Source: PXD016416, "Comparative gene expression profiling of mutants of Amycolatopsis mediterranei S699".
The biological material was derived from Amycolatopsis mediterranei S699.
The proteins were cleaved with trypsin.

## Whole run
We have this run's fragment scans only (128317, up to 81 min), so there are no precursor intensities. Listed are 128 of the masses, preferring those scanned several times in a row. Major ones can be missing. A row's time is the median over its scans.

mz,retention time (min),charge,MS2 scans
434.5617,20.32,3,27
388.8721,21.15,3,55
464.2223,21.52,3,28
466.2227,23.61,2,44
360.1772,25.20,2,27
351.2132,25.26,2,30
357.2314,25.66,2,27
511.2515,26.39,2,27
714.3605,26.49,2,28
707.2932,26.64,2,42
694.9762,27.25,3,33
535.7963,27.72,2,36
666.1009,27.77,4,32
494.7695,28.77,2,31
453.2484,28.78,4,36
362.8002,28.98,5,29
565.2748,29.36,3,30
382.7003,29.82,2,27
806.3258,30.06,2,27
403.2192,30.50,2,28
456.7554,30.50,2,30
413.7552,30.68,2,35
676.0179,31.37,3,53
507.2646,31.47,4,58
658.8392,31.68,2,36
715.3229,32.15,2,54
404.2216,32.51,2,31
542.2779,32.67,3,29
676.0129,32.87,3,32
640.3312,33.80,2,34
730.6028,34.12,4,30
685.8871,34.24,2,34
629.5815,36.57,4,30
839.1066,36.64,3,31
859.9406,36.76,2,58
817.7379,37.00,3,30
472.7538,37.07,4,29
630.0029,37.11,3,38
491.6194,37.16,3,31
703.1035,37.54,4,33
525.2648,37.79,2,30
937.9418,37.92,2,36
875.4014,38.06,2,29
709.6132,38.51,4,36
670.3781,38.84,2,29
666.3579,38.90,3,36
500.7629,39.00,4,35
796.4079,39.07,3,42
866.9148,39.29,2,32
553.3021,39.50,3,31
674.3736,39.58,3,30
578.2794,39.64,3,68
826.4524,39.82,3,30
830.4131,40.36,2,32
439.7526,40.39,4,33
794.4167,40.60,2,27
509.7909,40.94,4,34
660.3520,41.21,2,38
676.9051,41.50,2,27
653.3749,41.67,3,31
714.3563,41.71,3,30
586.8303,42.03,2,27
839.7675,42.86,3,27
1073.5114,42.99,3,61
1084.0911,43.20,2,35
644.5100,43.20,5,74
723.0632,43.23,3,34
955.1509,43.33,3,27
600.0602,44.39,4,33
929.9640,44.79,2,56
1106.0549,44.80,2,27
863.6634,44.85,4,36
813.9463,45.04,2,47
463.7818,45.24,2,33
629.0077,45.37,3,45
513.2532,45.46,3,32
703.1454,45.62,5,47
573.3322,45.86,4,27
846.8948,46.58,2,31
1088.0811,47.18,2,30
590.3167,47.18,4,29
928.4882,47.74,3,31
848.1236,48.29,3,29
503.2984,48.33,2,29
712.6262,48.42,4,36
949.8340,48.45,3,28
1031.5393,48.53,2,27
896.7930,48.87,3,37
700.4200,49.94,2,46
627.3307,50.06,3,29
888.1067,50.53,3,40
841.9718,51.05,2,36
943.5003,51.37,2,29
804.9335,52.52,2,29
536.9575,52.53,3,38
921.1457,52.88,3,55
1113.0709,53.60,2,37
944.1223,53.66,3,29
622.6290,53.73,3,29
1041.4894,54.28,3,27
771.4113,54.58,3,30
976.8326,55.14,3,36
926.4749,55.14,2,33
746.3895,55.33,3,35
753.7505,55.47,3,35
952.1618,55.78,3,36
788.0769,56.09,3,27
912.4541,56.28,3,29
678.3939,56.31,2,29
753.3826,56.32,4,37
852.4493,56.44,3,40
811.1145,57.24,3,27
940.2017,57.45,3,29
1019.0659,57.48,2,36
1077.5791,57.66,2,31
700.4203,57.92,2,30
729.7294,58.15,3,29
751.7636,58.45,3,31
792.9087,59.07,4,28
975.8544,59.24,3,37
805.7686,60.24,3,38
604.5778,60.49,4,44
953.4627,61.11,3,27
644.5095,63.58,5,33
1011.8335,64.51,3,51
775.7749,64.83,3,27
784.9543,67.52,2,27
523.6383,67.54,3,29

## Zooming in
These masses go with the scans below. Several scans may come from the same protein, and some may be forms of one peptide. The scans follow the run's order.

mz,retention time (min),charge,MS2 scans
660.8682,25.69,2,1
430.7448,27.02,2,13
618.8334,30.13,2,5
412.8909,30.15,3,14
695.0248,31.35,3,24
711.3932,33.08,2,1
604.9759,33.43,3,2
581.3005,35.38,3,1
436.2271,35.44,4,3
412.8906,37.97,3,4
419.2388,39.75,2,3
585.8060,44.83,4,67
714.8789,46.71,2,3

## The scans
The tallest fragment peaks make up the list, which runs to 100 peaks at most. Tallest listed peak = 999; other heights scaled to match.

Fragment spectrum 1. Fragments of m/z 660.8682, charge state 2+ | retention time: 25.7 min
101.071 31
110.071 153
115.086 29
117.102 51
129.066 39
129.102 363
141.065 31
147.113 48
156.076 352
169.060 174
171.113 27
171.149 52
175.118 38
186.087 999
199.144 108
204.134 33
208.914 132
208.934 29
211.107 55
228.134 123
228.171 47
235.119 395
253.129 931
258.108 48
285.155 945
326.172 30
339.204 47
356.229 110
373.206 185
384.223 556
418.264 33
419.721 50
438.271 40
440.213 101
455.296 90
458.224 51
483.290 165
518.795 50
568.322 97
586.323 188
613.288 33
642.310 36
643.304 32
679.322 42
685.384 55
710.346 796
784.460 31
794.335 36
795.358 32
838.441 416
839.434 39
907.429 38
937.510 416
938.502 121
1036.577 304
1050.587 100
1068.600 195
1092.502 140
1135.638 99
Sequence: GQVVVKPGTTTPH
Estimated confidence: 99%
Next best: none found
Interpreted peaks: y(1) = 156.08; y(2) = 253.13; y(6) = 613.29; y(7) = 710.35; y(8) = 838.44; y(8)²⁺ = 419.72; y(9) = 937.51; y(10) = 1036.58; y(10)²⁺ = 518.80; y(11) = 1135.64; y(11)²⁺ = 568.32; b(2) = 186.09; b(3) = 285.16; b(4) = 384.22; b(5) = 483.29; b(11) = 1068.60; y(2)-H2O = 235.12; b(2)-NH3 = 169.06; b(11)-H2O = 1050.59; a(4) = 356.23; a(5) = 455.30; internal VV-CO = 171.15; internal VV = 199.14; internal QV = 228.13; internal VK = 228.17; internal PGTTT = 458.22; imm Q = 101.07; imm H = 110.07

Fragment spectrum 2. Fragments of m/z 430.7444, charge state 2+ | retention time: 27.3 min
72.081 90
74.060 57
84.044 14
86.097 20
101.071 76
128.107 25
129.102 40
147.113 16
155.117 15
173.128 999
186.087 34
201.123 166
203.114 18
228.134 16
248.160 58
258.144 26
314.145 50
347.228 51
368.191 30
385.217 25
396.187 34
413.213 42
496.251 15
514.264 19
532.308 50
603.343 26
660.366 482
Sequence: TVGAGQVTK
Estimated confidence: 99%
Next best: none found
Interpreted peaks: y(1) = 147.11; y(2) = 248.16; y(3) = 347.23; y(5) = 532.31; y(6) = 603.34; y(7) = 660.37; b(2) = 201.12; b(3) = 258.14; b(6) = 514.26; y(1)-H2O = 129.10; b(5)-H2O = 368.19; b(6)-H2O = 496.25; a(1) = 74.06; a(2) = 173.13; internal GQ = 186.09; internal QV = 228.13; internal GAGQ = 314.15; imm V = 72.08; imm Q-NH3 = 84.04; imm Q = 101.07

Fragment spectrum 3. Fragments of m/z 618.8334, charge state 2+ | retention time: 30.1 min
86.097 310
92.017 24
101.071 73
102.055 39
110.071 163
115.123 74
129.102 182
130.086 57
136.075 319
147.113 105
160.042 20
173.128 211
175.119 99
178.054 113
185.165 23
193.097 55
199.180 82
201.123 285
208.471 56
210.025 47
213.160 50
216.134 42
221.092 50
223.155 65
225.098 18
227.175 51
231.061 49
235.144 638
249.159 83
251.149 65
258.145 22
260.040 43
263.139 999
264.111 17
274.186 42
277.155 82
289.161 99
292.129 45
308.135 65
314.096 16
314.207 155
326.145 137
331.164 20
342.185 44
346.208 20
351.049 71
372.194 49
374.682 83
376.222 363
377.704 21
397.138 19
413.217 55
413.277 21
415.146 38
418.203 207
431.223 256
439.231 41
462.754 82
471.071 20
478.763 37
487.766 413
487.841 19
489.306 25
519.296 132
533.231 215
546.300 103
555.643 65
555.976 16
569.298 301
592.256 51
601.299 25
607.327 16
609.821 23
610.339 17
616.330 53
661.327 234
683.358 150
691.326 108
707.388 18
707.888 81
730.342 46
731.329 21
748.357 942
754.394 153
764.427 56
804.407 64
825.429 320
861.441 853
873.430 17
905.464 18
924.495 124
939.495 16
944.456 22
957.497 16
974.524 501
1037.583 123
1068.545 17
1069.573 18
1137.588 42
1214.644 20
Sequence: VYILSKDEGGR
Estimated confidence: 99%
Next best: none found
Interpreted peaks: y(1) = 175.12; y(3) = 289.16; y(4) = 418.20; y(5) = 533.23; y(6) = 661.33; y(6)²⁺ = 331.16; y(7) = 748.36; y(7)²⁺ = 374.68; y(8) = 861.44; y(8)²⁺ = 431.22; y(9) = 974.52; y(9)²⁺ = 487.77; y(10) = 1137.59; y(10)²⁺ = 569.30; b(2) = 263.14; b(3) = 376.22; b(4) = 489.31; y(7)-H2O = 730.34; y(7)-NH3 = 731.33; y(9)-NH3 = 957.50; y(9)-H2O²⁺ = 478.76; a(2) = 235.14; precursor-H2O²⁺ = 609.82; internal IL-CO = 199.18; internal SK = 216.13; internal IL = 227.18; internal YI-CO = 249.16; internal YI = 277.16; imm L/I = 86.10; imm E = 102.06; imm Y = 136.08
Looks chimeric with: TVLVAAHGNSLR (2+), giving b(2) = 201.12; b(3) = 314.21; b(4) = 413.28; y(5) = 546.30; y(6) = 683.36; y(7) = 754.39; y(8) = 825.43; y(9) = 924.50; y(10) = 1037.58

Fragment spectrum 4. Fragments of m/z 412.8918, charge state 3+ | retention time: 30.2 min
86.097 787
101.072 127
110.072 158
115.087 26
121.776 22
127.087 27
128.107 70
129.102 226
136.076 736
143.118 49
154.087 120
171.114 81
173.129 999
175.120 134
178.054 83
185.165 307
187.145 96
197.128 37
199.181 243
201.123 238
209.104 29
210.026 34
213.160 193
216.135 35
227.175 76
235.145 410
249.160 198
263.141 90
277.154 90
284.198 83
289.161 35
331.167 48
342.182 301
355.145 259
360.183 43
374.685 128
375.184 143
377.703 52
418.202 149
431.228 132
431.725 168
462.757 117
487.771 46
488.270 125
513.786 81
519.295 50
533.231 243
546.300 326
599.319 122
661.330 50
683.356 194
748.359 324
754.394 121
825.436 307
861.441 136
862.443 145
Same neutral mass as scan 3, at another charge and at about the same time. The peaks in common include that scan's y(5), y(6), y(6)²⁺, y(7), y(7)²⁺, y(8), y(8)²⁺ and y(9)²⁺.
Sequence: VYILSKDEGGR
Estimated confidence: 99%
Next best: none found
Interpreted peaks: y(1) = 175.12; y(3) = 289.16; y(4) = 418.20; y(5) = 533.23; y(6) = 661.33; y(6)²⁺ = 331.17; y(7) = 748.36; y(7)²⁺ = 374.69; y(8) = 861.44; y(8)²⁺ = 431.23; y(9)²⁺ = 487.77; b(2) = 263.14; a(2) = 235.15; imm L/I = 86.10; imm Y = 136.08; y(8) 13C = 862.44
Looks chimeric with: TVLVAAHGNSLR (3+), giving b(2) = 201.12; y(5) = 546.30; y(6) = 683.36; y(7) = 754.39; y(8) = 825.44

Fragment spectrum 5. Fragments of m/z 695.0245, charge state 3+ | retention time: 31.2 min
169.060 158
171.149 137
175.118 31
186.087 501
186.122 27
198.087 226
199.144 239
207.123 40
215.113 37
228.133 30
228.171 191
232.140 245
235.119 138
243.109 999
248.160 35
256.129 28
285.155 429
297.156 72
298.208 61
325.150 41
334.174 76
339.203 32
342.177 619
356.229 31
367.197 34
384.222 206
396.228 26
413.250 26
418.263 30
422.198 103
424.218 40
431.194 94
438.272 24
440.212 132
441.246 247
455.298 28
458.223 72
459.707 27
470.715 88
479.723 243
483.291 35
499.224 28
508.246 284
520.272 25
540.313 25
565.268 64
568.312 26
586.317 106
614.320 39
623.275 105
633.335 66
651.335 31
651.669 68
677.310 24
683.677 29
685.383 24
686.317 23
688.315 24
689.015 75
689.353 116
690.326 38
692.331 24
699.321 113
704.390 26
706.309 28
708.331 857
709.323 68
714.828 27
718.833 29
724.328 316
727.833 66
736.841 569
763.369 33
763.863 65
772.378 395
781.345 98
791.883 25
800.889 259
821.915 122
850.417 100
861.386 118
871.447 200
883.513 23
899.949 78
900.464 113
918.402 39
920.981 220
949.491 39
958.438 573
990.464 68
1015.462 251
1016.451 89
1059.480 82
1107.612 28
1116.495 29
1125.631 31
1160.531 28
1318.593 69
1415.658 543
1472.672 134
Sequence: (cam)-GQVVVKPGTTTPHTDFEGR
Estimated confidence: 55%
Next best: none found
Interpreted peaks: y(1) = 175.12; y(2) = 232.14; y(4) = 508.25; y(5) = 623.28; y(6) = 724.33; y(7) = 861.39; y(7)²⁺ = 431.19; y(8) = 958.44; y(8)²⁺ = 479.72; y(9) = 1059.48; y(10) = 1160.53; y(12) = 1318.59; y(13) = 1415.66; y(13)²⁺ = 708.33; y(14)²⁺ = 772.38; y(15)²⁺ = 821.92; y(16)²⁺ = 871.45; y(17)²⁺ = 920.98; y(17)³⁺ = 614.32; b(2) = 243.11; b(3) = 342.18; b(4) = 441.25; b(5) = 540.31; b(11) = 1125.63; y(6)-H2O = 706.31; y(8)-H2O²⁺ = 470.72; y(13)-H2O²⁺ = 699.32; y(14)-H2O²⁺ = 763.37; y(14)-NH3²⁺ = 763.86; b(3)-NH3 = 325.15; b(4)-NH3 = 424.22; b(11)-H2O = 1107.61; a(2) = 215.11; a(4) = 413.25; precursor-H2O³⁺ = 689.02; precursor-NH3³⁺ = 689.35; internal VV-CO = 171.15; internal VV = 199.14; internal PH-CO = 207.12; internal QV = 228.13; internal VK = 228.17; internal PH = 235.12; internal PGT = 256.13; internal KPGT = 384.22; internal PGTTT = 458.22

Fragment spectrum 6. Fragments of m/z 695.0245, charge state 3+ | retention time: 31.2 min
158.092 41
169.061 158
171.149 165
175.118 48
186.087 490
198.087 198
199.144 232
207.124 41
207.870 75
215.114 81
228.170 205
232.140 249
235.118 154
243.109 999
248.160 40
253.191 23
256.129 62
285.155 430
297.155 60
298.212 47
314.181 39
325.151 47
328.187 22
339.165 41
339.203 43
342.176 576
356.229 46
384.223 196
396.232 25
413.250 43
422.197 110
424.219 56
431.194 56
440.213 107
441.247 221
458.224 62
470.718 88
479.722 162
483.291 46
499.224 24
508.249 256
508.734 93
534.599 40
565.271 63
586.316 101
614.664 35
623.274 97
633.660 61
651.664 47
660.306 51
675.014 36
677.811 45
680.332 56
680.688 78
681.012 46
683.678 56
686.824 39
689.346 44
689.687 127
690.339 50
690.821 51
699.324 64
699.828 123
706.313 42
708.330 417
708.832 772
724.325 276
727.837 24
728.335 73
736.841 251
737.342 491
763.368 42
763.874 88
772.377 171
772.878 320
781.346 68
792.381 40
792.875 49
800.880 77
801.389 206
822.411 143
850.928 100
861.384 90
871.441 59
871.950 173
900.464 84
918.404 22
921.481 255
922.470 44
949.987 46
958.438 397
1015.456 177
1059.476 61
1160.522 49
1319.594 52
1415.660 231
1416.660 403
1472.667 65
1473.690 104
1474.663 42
Sequence: (cam)-GQVVVKPGTTTPHTDFEGR
Estimated confidence: 60%
Next best: none found
Interpreted peaks: y(1) = 175.12; y(2) = 232.14; y(4) = 508.25; y(5) = 623.27; y(6) = 724.33; y(7) = 861.38; y(7)²⁺ = 431.19; y(8) = 958.44; y(8)²⁺ = 479.72; y(9) = 1059.48; y(10) = 1160.52; y(13) = 1415.66; y(13)²⁺ = 708.33; y(14)²⁺ = 772.38; y(16)²⁺ = 871.44; b(2) = 243.11; b(3) = 342.18; b(4) = 441.25; y(1)-NH3 = 158.09; y(6)-H2O = 706.31; y(8)-H2O²⁺ = 470.72; y(13)-H2O²⁺ = 699.32; y(14)-H2O²⁺ = 763.37; b(3)-NH3 = 325.15; b(4)-NH3 = 424.22; a(2) = 215.11; a(3) = 314.18; a(4) = 413.25; precursor-NH3³⁺ = 689.35; internal PGT = 256.13; internal VVV = 298.21; internal KPGT = 384.22; internal PGTTT = 458.22; y(14)²⁺ 13C = 772.88

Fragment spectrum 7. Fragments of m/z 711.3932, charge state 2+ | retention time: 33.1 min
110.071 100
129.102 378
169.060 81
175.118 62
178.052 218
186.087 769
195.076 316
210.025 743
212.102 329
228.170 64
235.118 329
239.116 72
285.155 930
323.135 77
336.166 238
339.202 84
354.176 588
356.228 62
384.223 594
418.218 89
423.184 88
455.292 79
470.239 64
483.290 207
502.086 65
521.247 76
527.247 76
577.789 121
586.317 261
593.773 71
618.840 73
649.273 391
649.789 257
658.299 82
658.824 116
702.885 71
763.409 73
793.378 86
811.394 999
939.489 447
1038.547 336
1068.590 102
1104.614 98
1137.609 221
Relative to scan 1, the neutral mass is about 101.05 Da heavier. The peaks in common include scan 1's b(2), b(3), b(4), b(5) and b(11). Moved by the same mass, divided by the ion's charge: scan 1's y(2) to 354.18 (y(3) here), y(7) to 811.39 (y(8) here), y(8) to 939.49 (y(9) here), y(8)²⁺ to 470.24 (y(9)²⁺ here), y(9) to 1038.55 (y(10) here).
Sequence: GQVVVKPGTTTPHT
Estimated confidence: 90%
Next best: none found
Interpreted peaks: y(3) = 354.18; y(8) = 811.39; y(9) = 939.49; y(9)²⁺ = 470.24; y(10) = 1038.55; y(11) = 1137.61; y(12)²⁺ = 618.84; b(2) = 186.09; b(3) = 285.16; b(4) = 384.22; b(5) = 483.29; b(11) = 1068.59; y(2)-H2O = 239.12; y(3)-H2O = 336.17; y(8)-H2O = 793.38; b(2)-NH3 = 169.06; a(4) = 356.23; precursor-NH3²⁺ = 702.89; internal VK = 228.17; internal PH = 235.12; imm H = 110.07

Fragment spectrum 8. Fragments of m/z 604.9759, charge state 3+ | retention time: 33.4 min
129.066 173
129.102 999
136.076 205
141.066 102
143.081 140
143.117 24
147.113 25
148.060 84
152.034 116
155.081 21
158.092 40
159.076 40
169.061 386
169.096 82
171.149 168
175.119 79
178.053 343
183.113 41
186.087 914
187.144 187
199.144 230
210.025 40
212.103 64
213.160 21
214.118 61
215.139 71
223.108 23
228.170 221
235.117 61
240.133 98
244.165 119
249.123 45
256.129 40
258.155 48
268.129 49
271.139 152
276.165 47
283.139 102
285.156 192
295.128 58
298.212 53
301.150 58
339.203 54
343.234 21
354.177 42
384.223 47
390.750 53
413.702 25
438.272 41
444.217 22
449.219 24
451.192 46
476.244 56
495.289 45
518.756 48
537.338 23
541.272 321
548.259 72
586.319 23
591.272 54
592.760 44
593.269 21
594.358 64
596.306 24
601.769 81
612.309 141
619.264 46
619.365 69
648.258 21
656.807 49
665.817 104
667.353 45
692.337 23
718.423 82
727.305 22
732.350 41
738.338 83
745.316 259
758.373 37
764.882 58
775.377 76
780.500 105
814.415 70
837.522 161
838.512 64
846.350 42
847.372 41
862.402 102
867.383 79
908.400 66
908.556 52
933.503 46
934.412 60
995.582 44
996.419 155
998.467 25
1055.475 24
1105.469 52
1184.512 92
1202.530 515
Against scan 7, this peptide measures about 391.13 Da heavier. Recurring here: that scan's b(2), b(3) and b(4). Moved by the same mass, divided by the ion's charge: that scan's y(3) to 745.32 (y(6) here), y(8) to 1202.53 (y(11) here), y(9)²⁺ to 665.82 (y(12)²⁺ here), y(12)²⁺ to 814.42 (y(15)²⁺ here).
Sequence: GQVVVKPGTTTPHTDFE
Estimated confidence: 99%
Next best: none found
Interpreted peaks: y(1) = 148.06; y(2) = 295.13; y(5) = 648.26; y(6) = 745.32; y(7) = 846.35; y(10) = 1105.47; y(11) = 1202.53; y(11)²⁺ = 601.77; y(12)²⁺ = 665.82; y(14)²⁺ = 764.88; y(15)²⁺ = 814.42; b(2) = 186.09; b(3) = 285.16; b(4) = 384.22; y(6)-H2O = 727.31; y(11)-H2O = 1184.51; y(11)-H2O²⁺ = 592.76; y(12)-H2O²⁺ = 656.81; b(2)-NH3 = 169.06; b(3)-NH3 = 268.13; b(6)-NH3 = 594.36; a(2) = 158.09; internal PGT = 256.13; internal VVV = 298.21; internal PHTD = 451.19

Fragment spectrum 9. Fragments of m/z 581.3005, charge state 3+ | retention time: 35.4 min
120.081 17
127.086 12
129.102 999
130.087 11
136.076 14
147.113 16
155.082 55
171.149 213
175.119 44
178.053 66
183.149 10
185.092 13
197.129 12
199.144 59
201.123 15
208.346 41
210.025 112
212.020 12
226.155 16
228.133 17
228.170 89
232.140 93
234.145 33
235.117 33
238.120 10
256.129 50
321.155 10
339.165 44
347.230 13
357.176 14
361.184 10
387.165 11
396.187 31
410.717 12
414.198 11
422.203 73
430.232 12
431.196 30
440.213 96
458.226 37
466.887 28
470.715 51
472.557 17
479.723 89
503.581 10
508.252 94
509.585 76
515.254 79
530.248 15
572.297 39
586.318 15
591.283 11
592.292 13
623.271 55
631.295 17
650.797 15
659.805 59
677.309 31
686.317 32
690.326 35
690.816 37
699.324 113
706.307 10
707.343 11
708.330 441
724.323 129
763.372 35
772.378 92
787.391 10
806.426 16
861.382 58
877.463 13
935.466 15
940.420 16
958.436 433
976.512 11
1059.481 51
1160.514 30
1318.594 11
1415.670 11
Sequence: VVKPGTTTPHTDFEGR
Estimated confidence: 99%
Next best: none found
Interpreted peaks: y(1) = 175.12; y(2) = 232.14; y(3) = 361.18; y(4) = 508.25; y(5) = 623.27; y(6) = 724.32; y(7) = 861.38; y(7)²⁺ = 431.20; y(8) = 958.44; y(8)²⁺ = 479.72; y(9) = 1059.48; y(9)²⁺ = 530.25; y(11)²⁺ = 631.30; y(12) = 1318.59; y(12)²⁺ = 659.81; y(13) = 1415.67; y(13)²⁺ = 708.33; y(13)³⁺ = 472.56; y(14)²⁺ = 772.38; y(14)³⁺ = 515.25; b(2) = 199.14; y(6)-H2O = 706.31; y(8)-H2O = 940.42; y(8)-H2O²⁺ = 470.72; y(12)-H2O²⁺ = 650.80; y(13)-H2O²⁺ = 699.32; y(14)-H2O²⁺ = 763.37; a(2) = 171.15; internal PG-CO = 127.09; internal PG = 155.08; internal KP = 226.16; internal VK = 228.17; internal PH = 235.12; internal PGT-H2O = 238.12; internal PGT = 256.13; internal PGTT = 357.18; internal PGTTT = 458.23; imm F = 120.08

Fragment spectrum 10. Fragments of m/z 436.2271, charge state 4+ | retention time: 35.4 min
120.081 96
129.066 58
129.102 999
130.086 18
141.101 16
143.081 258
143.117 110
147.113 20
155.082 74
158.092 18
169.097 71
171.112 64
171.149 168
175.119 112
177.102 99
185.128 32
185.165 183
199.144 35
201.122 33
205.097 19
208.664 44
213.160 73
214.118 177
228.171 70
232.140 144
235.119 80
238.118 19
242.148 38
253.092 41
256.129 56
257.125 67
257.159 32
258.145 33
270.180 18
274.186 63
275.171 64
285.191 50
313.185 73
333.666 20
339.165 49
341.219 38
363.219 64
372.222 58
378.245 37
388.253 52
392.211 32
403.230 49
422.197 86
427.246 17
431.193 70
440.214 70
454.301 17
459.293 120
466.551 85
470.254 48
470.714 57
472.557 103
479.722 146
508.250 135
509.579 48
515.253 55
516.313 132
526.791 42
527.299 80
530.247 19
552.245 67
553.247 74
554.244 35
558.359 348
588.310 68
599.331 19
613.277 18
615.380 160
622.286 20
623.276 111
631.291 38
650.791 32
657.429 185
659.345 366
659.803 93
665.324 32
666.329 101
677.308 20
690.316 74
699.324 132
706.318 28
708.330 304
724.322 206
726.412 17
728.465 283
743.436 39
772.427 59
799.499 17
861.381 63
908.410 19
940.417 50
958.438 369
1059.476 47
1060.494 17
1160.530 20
The same neutral mass as scan 9, in a different charge state and at about the same time. Recurring here: scan 9's y(8)²⁺, y(9), y(9)²⁺, y(11)²⁺, y(12)²⁺, y(13)²⁺, y(13)³⁺ and y(14)³⁺.
Sequence: VVKPGTTTPHTDFEGR
Estimated confidence: 99%
Next best: none found
Interpreted peaks: y(1) = 175.12; y(2) = 232.14; y(4) = 508.25; y(5) = 623.28; y(6) = 724.32; y(7) = 861.38; y(7)²⁺ = 431.19; y(8) = 958.44; y(8)²⁺ = 479.72; y(9) = 1059.48; y(9)²⁺ = 530.25; y(10) = 1160.53; y(11)²⁺ = 631.29; y(12)²⁺ = 659.80; y(13)²⁺ = 708.33; y(13)³⁺ = 472.56; y(14)³⁺ = 515.25; b(2) = 199.14; y(1)-NH3 = 158.09; y(6)-H2O = 706.32; y(8)-H2O = 940.42; y(8)-H2O²⁺ = 470.71; y(11)-H2O²⁺ = 622.29; y(12)-H2O²⁺ = 650.79; y(13)-H2O²⁺ = 699.32; a(2) = 171.15; internal PGT-H2O = 238.12; internal PGT = 256.13; imm F = 120.08

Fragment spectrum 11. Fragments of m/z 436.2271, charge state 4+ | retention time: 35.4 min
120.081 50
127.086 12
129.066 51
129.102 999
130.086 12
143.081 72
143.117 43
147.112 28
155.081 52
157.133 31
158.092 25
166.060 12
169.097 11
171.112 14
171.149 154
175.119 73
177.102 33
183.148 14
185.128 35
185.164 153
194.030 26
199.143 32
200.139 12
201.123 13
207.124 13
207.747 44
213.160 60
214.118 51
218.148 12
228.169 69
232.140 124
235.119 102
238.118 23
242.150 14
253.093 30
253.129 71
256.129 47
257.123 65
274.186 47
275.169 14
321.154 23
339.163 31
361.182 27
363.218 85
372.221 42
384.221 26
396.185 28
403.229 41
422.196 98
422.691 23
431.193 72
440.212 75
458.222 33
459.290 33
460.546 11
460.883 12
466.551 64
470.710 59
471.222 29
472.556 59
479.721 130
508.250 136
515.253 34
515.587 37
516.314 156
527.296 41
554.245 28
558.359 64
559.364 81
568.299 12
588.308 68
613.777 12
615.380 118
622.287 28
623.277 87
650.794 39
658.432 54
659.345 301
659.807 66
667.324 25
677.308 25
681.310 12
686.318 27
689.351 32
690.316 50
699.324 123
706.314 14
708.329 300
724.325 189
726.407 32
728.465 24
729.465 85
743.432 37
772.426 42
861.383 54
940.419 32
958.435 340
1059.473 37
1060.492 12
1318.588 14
The same precursor as scan 10 and at about the same time. Recurring here: scan 10's y(7)²⁺, y(8), y(8)²⁺, y(9), y(12)²⁺, y(13)²⁺, y(13)³⁺ and y(14)³⁺.
Sequence: VVKPGTTTPHTDFEGR
Estimated confidence: 99%
Next best: none found
Interpreted peaks: y(1) = 175.12; y(2) = 232.14; y(3) = 361.18; y(4) = 508.25; y(5) = 623.28; y(6) = 724.33; y(7) = 861.38; y(7)²⁺ = 431.19; y(8) = 958.44; y(8)²⁺ = 479.72; y(9) = 1059.47; y(12) = 1318.59; y(12)²⁺ = 659.81; y(13)²⁺ = 708.33; y(13)³⁺ = 472.56; y(14)³⁺ = 515.25; b(2) = 199.14; y(1)-NH3 = 158.09; y(6)-H2O = 706.31; y(8)-H2O = 940.42; y(11)-H2O²⁺ = 622.29; y(12)-H2O²⁺ = 650.79; y(13)-H2O²⁺ = 699.32; b(8)-NH3²⁺ = 384.22; a(2) = 171.15; internal PGT-H2O = 238.12; internal PGT = 256.13; internal PGTTT = 458.22; imm F = 120.08; y(14)³⁺ 13C = 515.59

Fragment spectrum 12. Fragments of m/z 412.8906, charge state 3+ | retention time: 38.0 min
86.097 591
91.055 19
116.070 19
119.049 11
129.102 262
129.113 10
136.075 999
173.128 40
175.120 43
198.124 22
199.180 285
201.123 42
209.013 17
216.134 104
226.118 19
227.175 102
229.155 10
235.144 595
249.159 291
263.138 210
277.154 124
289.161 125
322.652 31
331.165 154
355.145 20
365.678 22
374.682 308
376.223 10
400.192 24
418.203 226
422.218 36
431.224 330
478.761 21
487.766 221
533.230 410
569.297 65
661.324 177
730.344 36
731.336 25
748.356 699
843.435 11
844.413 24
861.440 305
Same neutral mass as scan 3, in a different charge state, but 8 min later. Recurring here: scan 3's y(6), y(6)²⁺, y(7), y(7)²⁺, y(8), y(8)²⁺, y(9)²⁺ and y(10)²⁺.
Sequence: VYILSKDEGGR
Estimated confidence: 99%
Next best: none found
Interpreted peaks: y(1) = 175.12; y(3) = 289.16; y(4) = 418.20; y(5) = 533.23; y(6) = 661.32; y(6)²⁺ = 331.17; y(7) = 748.36; y(7)²⁺ = 374.68; y(8) = 861.44; y(8)²⁺ = 431.22; y(9)²⁺ = 487.77; y(10)²⁺ = 569.30; b(2) = 263.14; b(3) = 376.22; y(4)-H2O = 400.19; y(6)-NH3²⁺ = 322.65; y(7)-H2O = 730.34; y(7)-NH3 = 731.34; y(7)-H2O²⁺ = 365.68; y(8)-H2O = 843.44; y(8)-NH3 = 844.41; y(8)-H2O²⁺ = 422.22; y(9)-H2O²⁺ = 478.76; a(2) = 235.14; internal LS-CO = 173.13; internal SK-H2O = 198.12; internal IL-CO = 199.18; internal LS = 201.12; internal SK = 216.13; internal IL = 227.18; internal YI-CO = 249.16; internal YI = 277.15; imm L/I = 86.10; imm R = 129.11; imm Y = 136.08

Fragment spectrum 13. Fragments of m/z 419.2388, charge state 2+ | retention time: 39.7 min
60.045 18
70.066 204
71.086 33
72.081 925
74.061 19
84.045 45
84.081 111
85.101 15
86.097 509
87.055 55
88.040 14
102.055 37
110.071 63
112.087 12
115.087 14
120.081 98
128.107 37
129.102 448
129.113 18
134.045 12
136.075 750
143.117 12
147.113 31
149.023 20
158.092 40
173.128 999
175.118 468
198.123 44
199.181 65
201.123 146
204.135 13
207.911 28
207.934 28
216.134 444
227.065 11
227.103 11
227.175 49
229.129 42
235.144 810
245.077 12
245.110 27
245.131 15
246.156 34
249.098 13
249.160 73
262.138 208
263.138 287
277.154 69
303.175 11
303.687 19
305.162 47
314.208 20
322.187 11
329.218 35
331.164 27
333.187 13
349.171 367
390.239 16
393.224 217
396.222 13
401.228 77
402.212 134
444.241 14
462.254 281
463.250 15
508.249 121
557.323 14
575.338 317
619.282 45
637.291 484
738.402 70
Relative to scan 12, the neutral mass is about 399.19 Da lighter. Shared peaks include scan 12's b(2). Shifted by that mass: scan 12's y(5) to 134.05 (y(1) here), y(6) to 262.14 (y(2) here), y(7) to 349.17 (y(3) here), y(8) to 462.25 (y(4) here).
Sequence: VYILSKD
Estimated confidence: 99%
Next best: none found
Interpreted peaks: y(1) = 134.05; y(2) = 262.14; y(3) = 349.17; y(4) = 462.25; y(5) = 575.34; y(6) = 738.40; b(2) = 263.14; y(2)-NH3 = 245.11; y(4)-H2O = 444.24; y(5)-H2O = 557.32; a(2) = 235.14; internal LS-CO = 173.13; internal SK-H2O = 198.12; internal IL-CO = 199.18; internal LS = 201.12; internal SK = 216.13; internal IL = 227.18; internal YI-CO = 249.16; internal YI = 277.15; internal ILS = 314.21; internal LSK = 329.22; internal YIL = 390.24; imm S = 60.05; imm V = 72.08; imm K-NH3 = 84.08; imm L/I = 86.10; imm D = 88.04; imm Y = 136.08

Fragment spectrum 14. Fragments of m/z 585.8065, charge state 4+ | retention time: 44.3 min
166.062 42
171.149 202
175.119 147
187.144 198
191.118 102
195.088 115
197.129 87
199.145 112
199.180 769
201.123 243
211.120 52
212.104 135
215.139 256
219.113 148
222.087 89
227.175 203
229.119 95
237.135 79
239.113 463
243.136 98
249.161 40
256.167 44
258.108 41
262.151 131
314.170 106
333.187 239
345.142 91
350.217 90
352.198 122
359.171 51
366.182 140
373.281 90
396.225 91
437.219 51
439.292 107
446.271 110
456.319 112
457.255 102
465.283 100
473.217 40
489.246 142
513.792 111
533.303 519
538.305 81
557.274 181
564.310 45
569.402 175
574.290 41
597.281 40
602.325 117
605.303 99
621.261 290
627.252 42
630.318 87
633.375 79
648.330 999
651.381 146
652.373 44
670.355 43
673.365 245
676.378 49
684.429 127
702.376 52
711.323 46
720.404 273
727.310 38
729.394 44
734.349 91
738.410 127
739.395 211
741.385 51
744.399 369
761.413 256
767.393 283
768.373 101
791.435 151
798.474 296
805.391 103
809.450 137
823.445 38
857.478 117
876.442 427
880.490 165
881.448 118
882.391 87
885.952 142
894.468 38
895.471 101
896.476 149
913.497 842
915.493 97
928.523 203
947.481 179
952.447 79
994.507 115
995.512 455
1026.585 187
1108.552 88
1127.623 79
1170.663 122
Sequence: none found
Part of the spectrum fits: VHLSTLSAADIDSLASR (3+), giving y(1) = 175.12; b(2) = 237.14; y(2) = 262.15; y(3) = 333.19; b(3) = 350.22; y(4) = 446.27; y(5) = 533.30; y(6) = 648.33; b(6) = 651.38; b(7) = 738.41; y(7) = 761.41; b(8) = 809.45; y(8) = 876.44; b(9) = 880.49; y(9) = 947.48; b(10) = 995.51

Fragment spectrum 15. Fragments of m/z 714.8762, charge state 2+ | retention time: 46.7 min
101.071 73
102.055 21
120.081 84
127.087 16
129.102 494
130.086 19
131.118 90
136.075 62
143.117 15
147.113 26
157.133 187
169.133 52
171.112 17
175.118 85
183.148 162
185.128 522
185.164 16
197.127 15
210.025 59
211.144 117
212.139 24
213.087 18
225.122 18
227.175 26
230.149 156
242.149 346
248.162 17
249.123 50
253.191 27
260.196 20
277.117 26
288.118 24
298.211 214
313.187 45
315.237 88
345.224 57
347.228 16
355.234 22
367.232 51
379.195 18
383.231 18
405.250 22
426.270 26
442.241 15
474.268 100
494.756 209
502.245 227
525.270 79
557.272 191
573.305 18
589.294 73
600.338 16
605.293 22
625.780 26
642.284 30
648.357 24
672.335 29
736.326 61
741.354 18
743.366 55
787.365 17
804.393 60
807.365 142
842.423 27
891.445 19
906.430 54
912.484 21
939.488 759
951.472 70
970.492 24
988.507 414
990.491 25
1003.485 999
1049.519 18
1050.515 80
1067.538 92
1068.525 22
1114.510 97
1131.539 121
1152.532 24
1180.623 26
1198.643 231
Sequence: ALIQPVAM(ox)DEGLR
Estimated confidence: 99%
Next best: none found
Interpreted peaks: y(1) = 175.12; y(3) = 345.22; y(4) = 474.27; y(5) = 589.29; y(6) = 736.33; y(7) = 807.37; y(8) = 906.43; y(9) = 1003.49; y(9)²⁺ = 502.25; y(10) = 1131.54; b(2) = 185.13; b(3) = 298.21; b(4) = 426.27; y(7)-CH4SO = 743.37; y(9)-CH4SO = 939.49; y(10)-CH4SO = 1067.54; y(10)-NH3 = 1114.51; y(10)-H2O²⁺ = 557.27; y(11)-CH4SO = 1180.62; a(2) = 157.13; internal LIQ = 355.23; imm Q = 101.07; imm E = 102.06

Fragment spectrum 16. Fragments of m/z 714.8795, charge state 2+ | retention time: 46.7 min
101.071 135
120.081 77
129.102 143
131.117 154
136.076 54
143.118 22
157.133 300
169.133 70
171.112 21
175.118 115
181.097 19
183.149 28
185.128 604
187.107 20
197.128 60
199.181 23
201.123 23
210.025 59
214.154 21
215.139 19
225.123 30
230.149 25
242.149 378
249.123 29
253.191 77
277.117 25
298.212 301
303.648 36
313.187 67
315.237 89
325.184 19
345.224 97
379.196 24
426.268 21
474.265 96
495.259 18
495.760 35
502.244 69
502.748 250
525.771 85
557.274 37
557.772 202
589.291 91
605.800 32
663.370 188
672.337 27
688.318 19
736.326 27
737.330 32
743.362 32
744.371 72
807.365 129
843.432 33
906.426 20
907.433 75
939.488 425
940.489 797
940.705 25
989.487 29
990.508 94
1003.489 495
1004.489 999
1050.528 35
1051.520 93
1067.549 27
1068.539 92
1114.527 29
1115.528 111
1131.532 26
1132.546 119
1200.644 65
The same precursor as scan 15 and at about the same time. The peaks in common include scan 15's y(4), y(5), y(6), y(7), y(8), y(9), y(9)²⁺ and y(10).
Sequence: ALIQPVAM(ox)DEGLR
Estimated confidence: 99%
Next best: none found
Interpreted peaks: y(1) = 175.12; y(3) = 345.22; y(4) = 474.27; y(5) = 589.29; y(6) = 736.33; y(7) = 807.37; y(8) = 906.43; y(9) = 1003.49; y(9)²⁺ = 502.24; y(10) = 1131.53; b(2) = 185.13; b(3) = 298.21; b(4) = 426.27; y(7)-CH4SO = 743.36; y(9)-CH4SO = 939.49; y(10)-CH4SO = 1067.55; y(10)-NH3 = 1114.53; y(10)-H2O²⁺ = 557.27; a(2) = 157.13; internal QPV = 325.18; imm Q = 101.07

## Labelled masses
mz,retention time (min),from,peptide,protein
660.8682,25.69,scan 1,GQVVVKPGTTTPH,tuf
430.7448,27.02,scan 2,TVGAGQVTK,tuf
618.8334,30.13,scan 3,VYILSKDEGGR,tuf
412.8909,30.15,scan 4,VYILSKDEGGR,tuf
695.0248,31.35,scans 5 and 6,(cam)-GQVVVKPGTTTPHTDFEGR (uncertain),"tuf, if the peptide is right"
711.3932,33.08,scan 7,GQVVVKPGTTTPHT,tuf
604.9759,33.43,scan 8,GQVVVKPGTTTPHTDFE,tuf
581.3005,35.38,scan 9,VVKPGTTTPHTDFEGR,tuf
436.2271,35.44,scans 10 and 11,VVKPGTTTPHTDFEGR,tuf
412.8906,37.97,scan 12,VYILSKDEGGR,tuf
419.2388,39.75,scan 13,VYILSKD,tuf
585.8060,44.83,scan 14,unknown,-
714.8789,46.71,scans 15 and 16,ALIQPVAM(ox)DEGLR,tuf

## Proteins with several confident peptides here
- Scans 1, 2, 3, 4, 7, 8, 9, 10, 11, 12, 13, 15 and 16: 8 peptides of Elongation factor Tu (tuf, A0A9R0NR97). These scans cover residues 293-322, 365-377 and 386-394 of its 397 residues. Scans 5 and 6 may belong here too.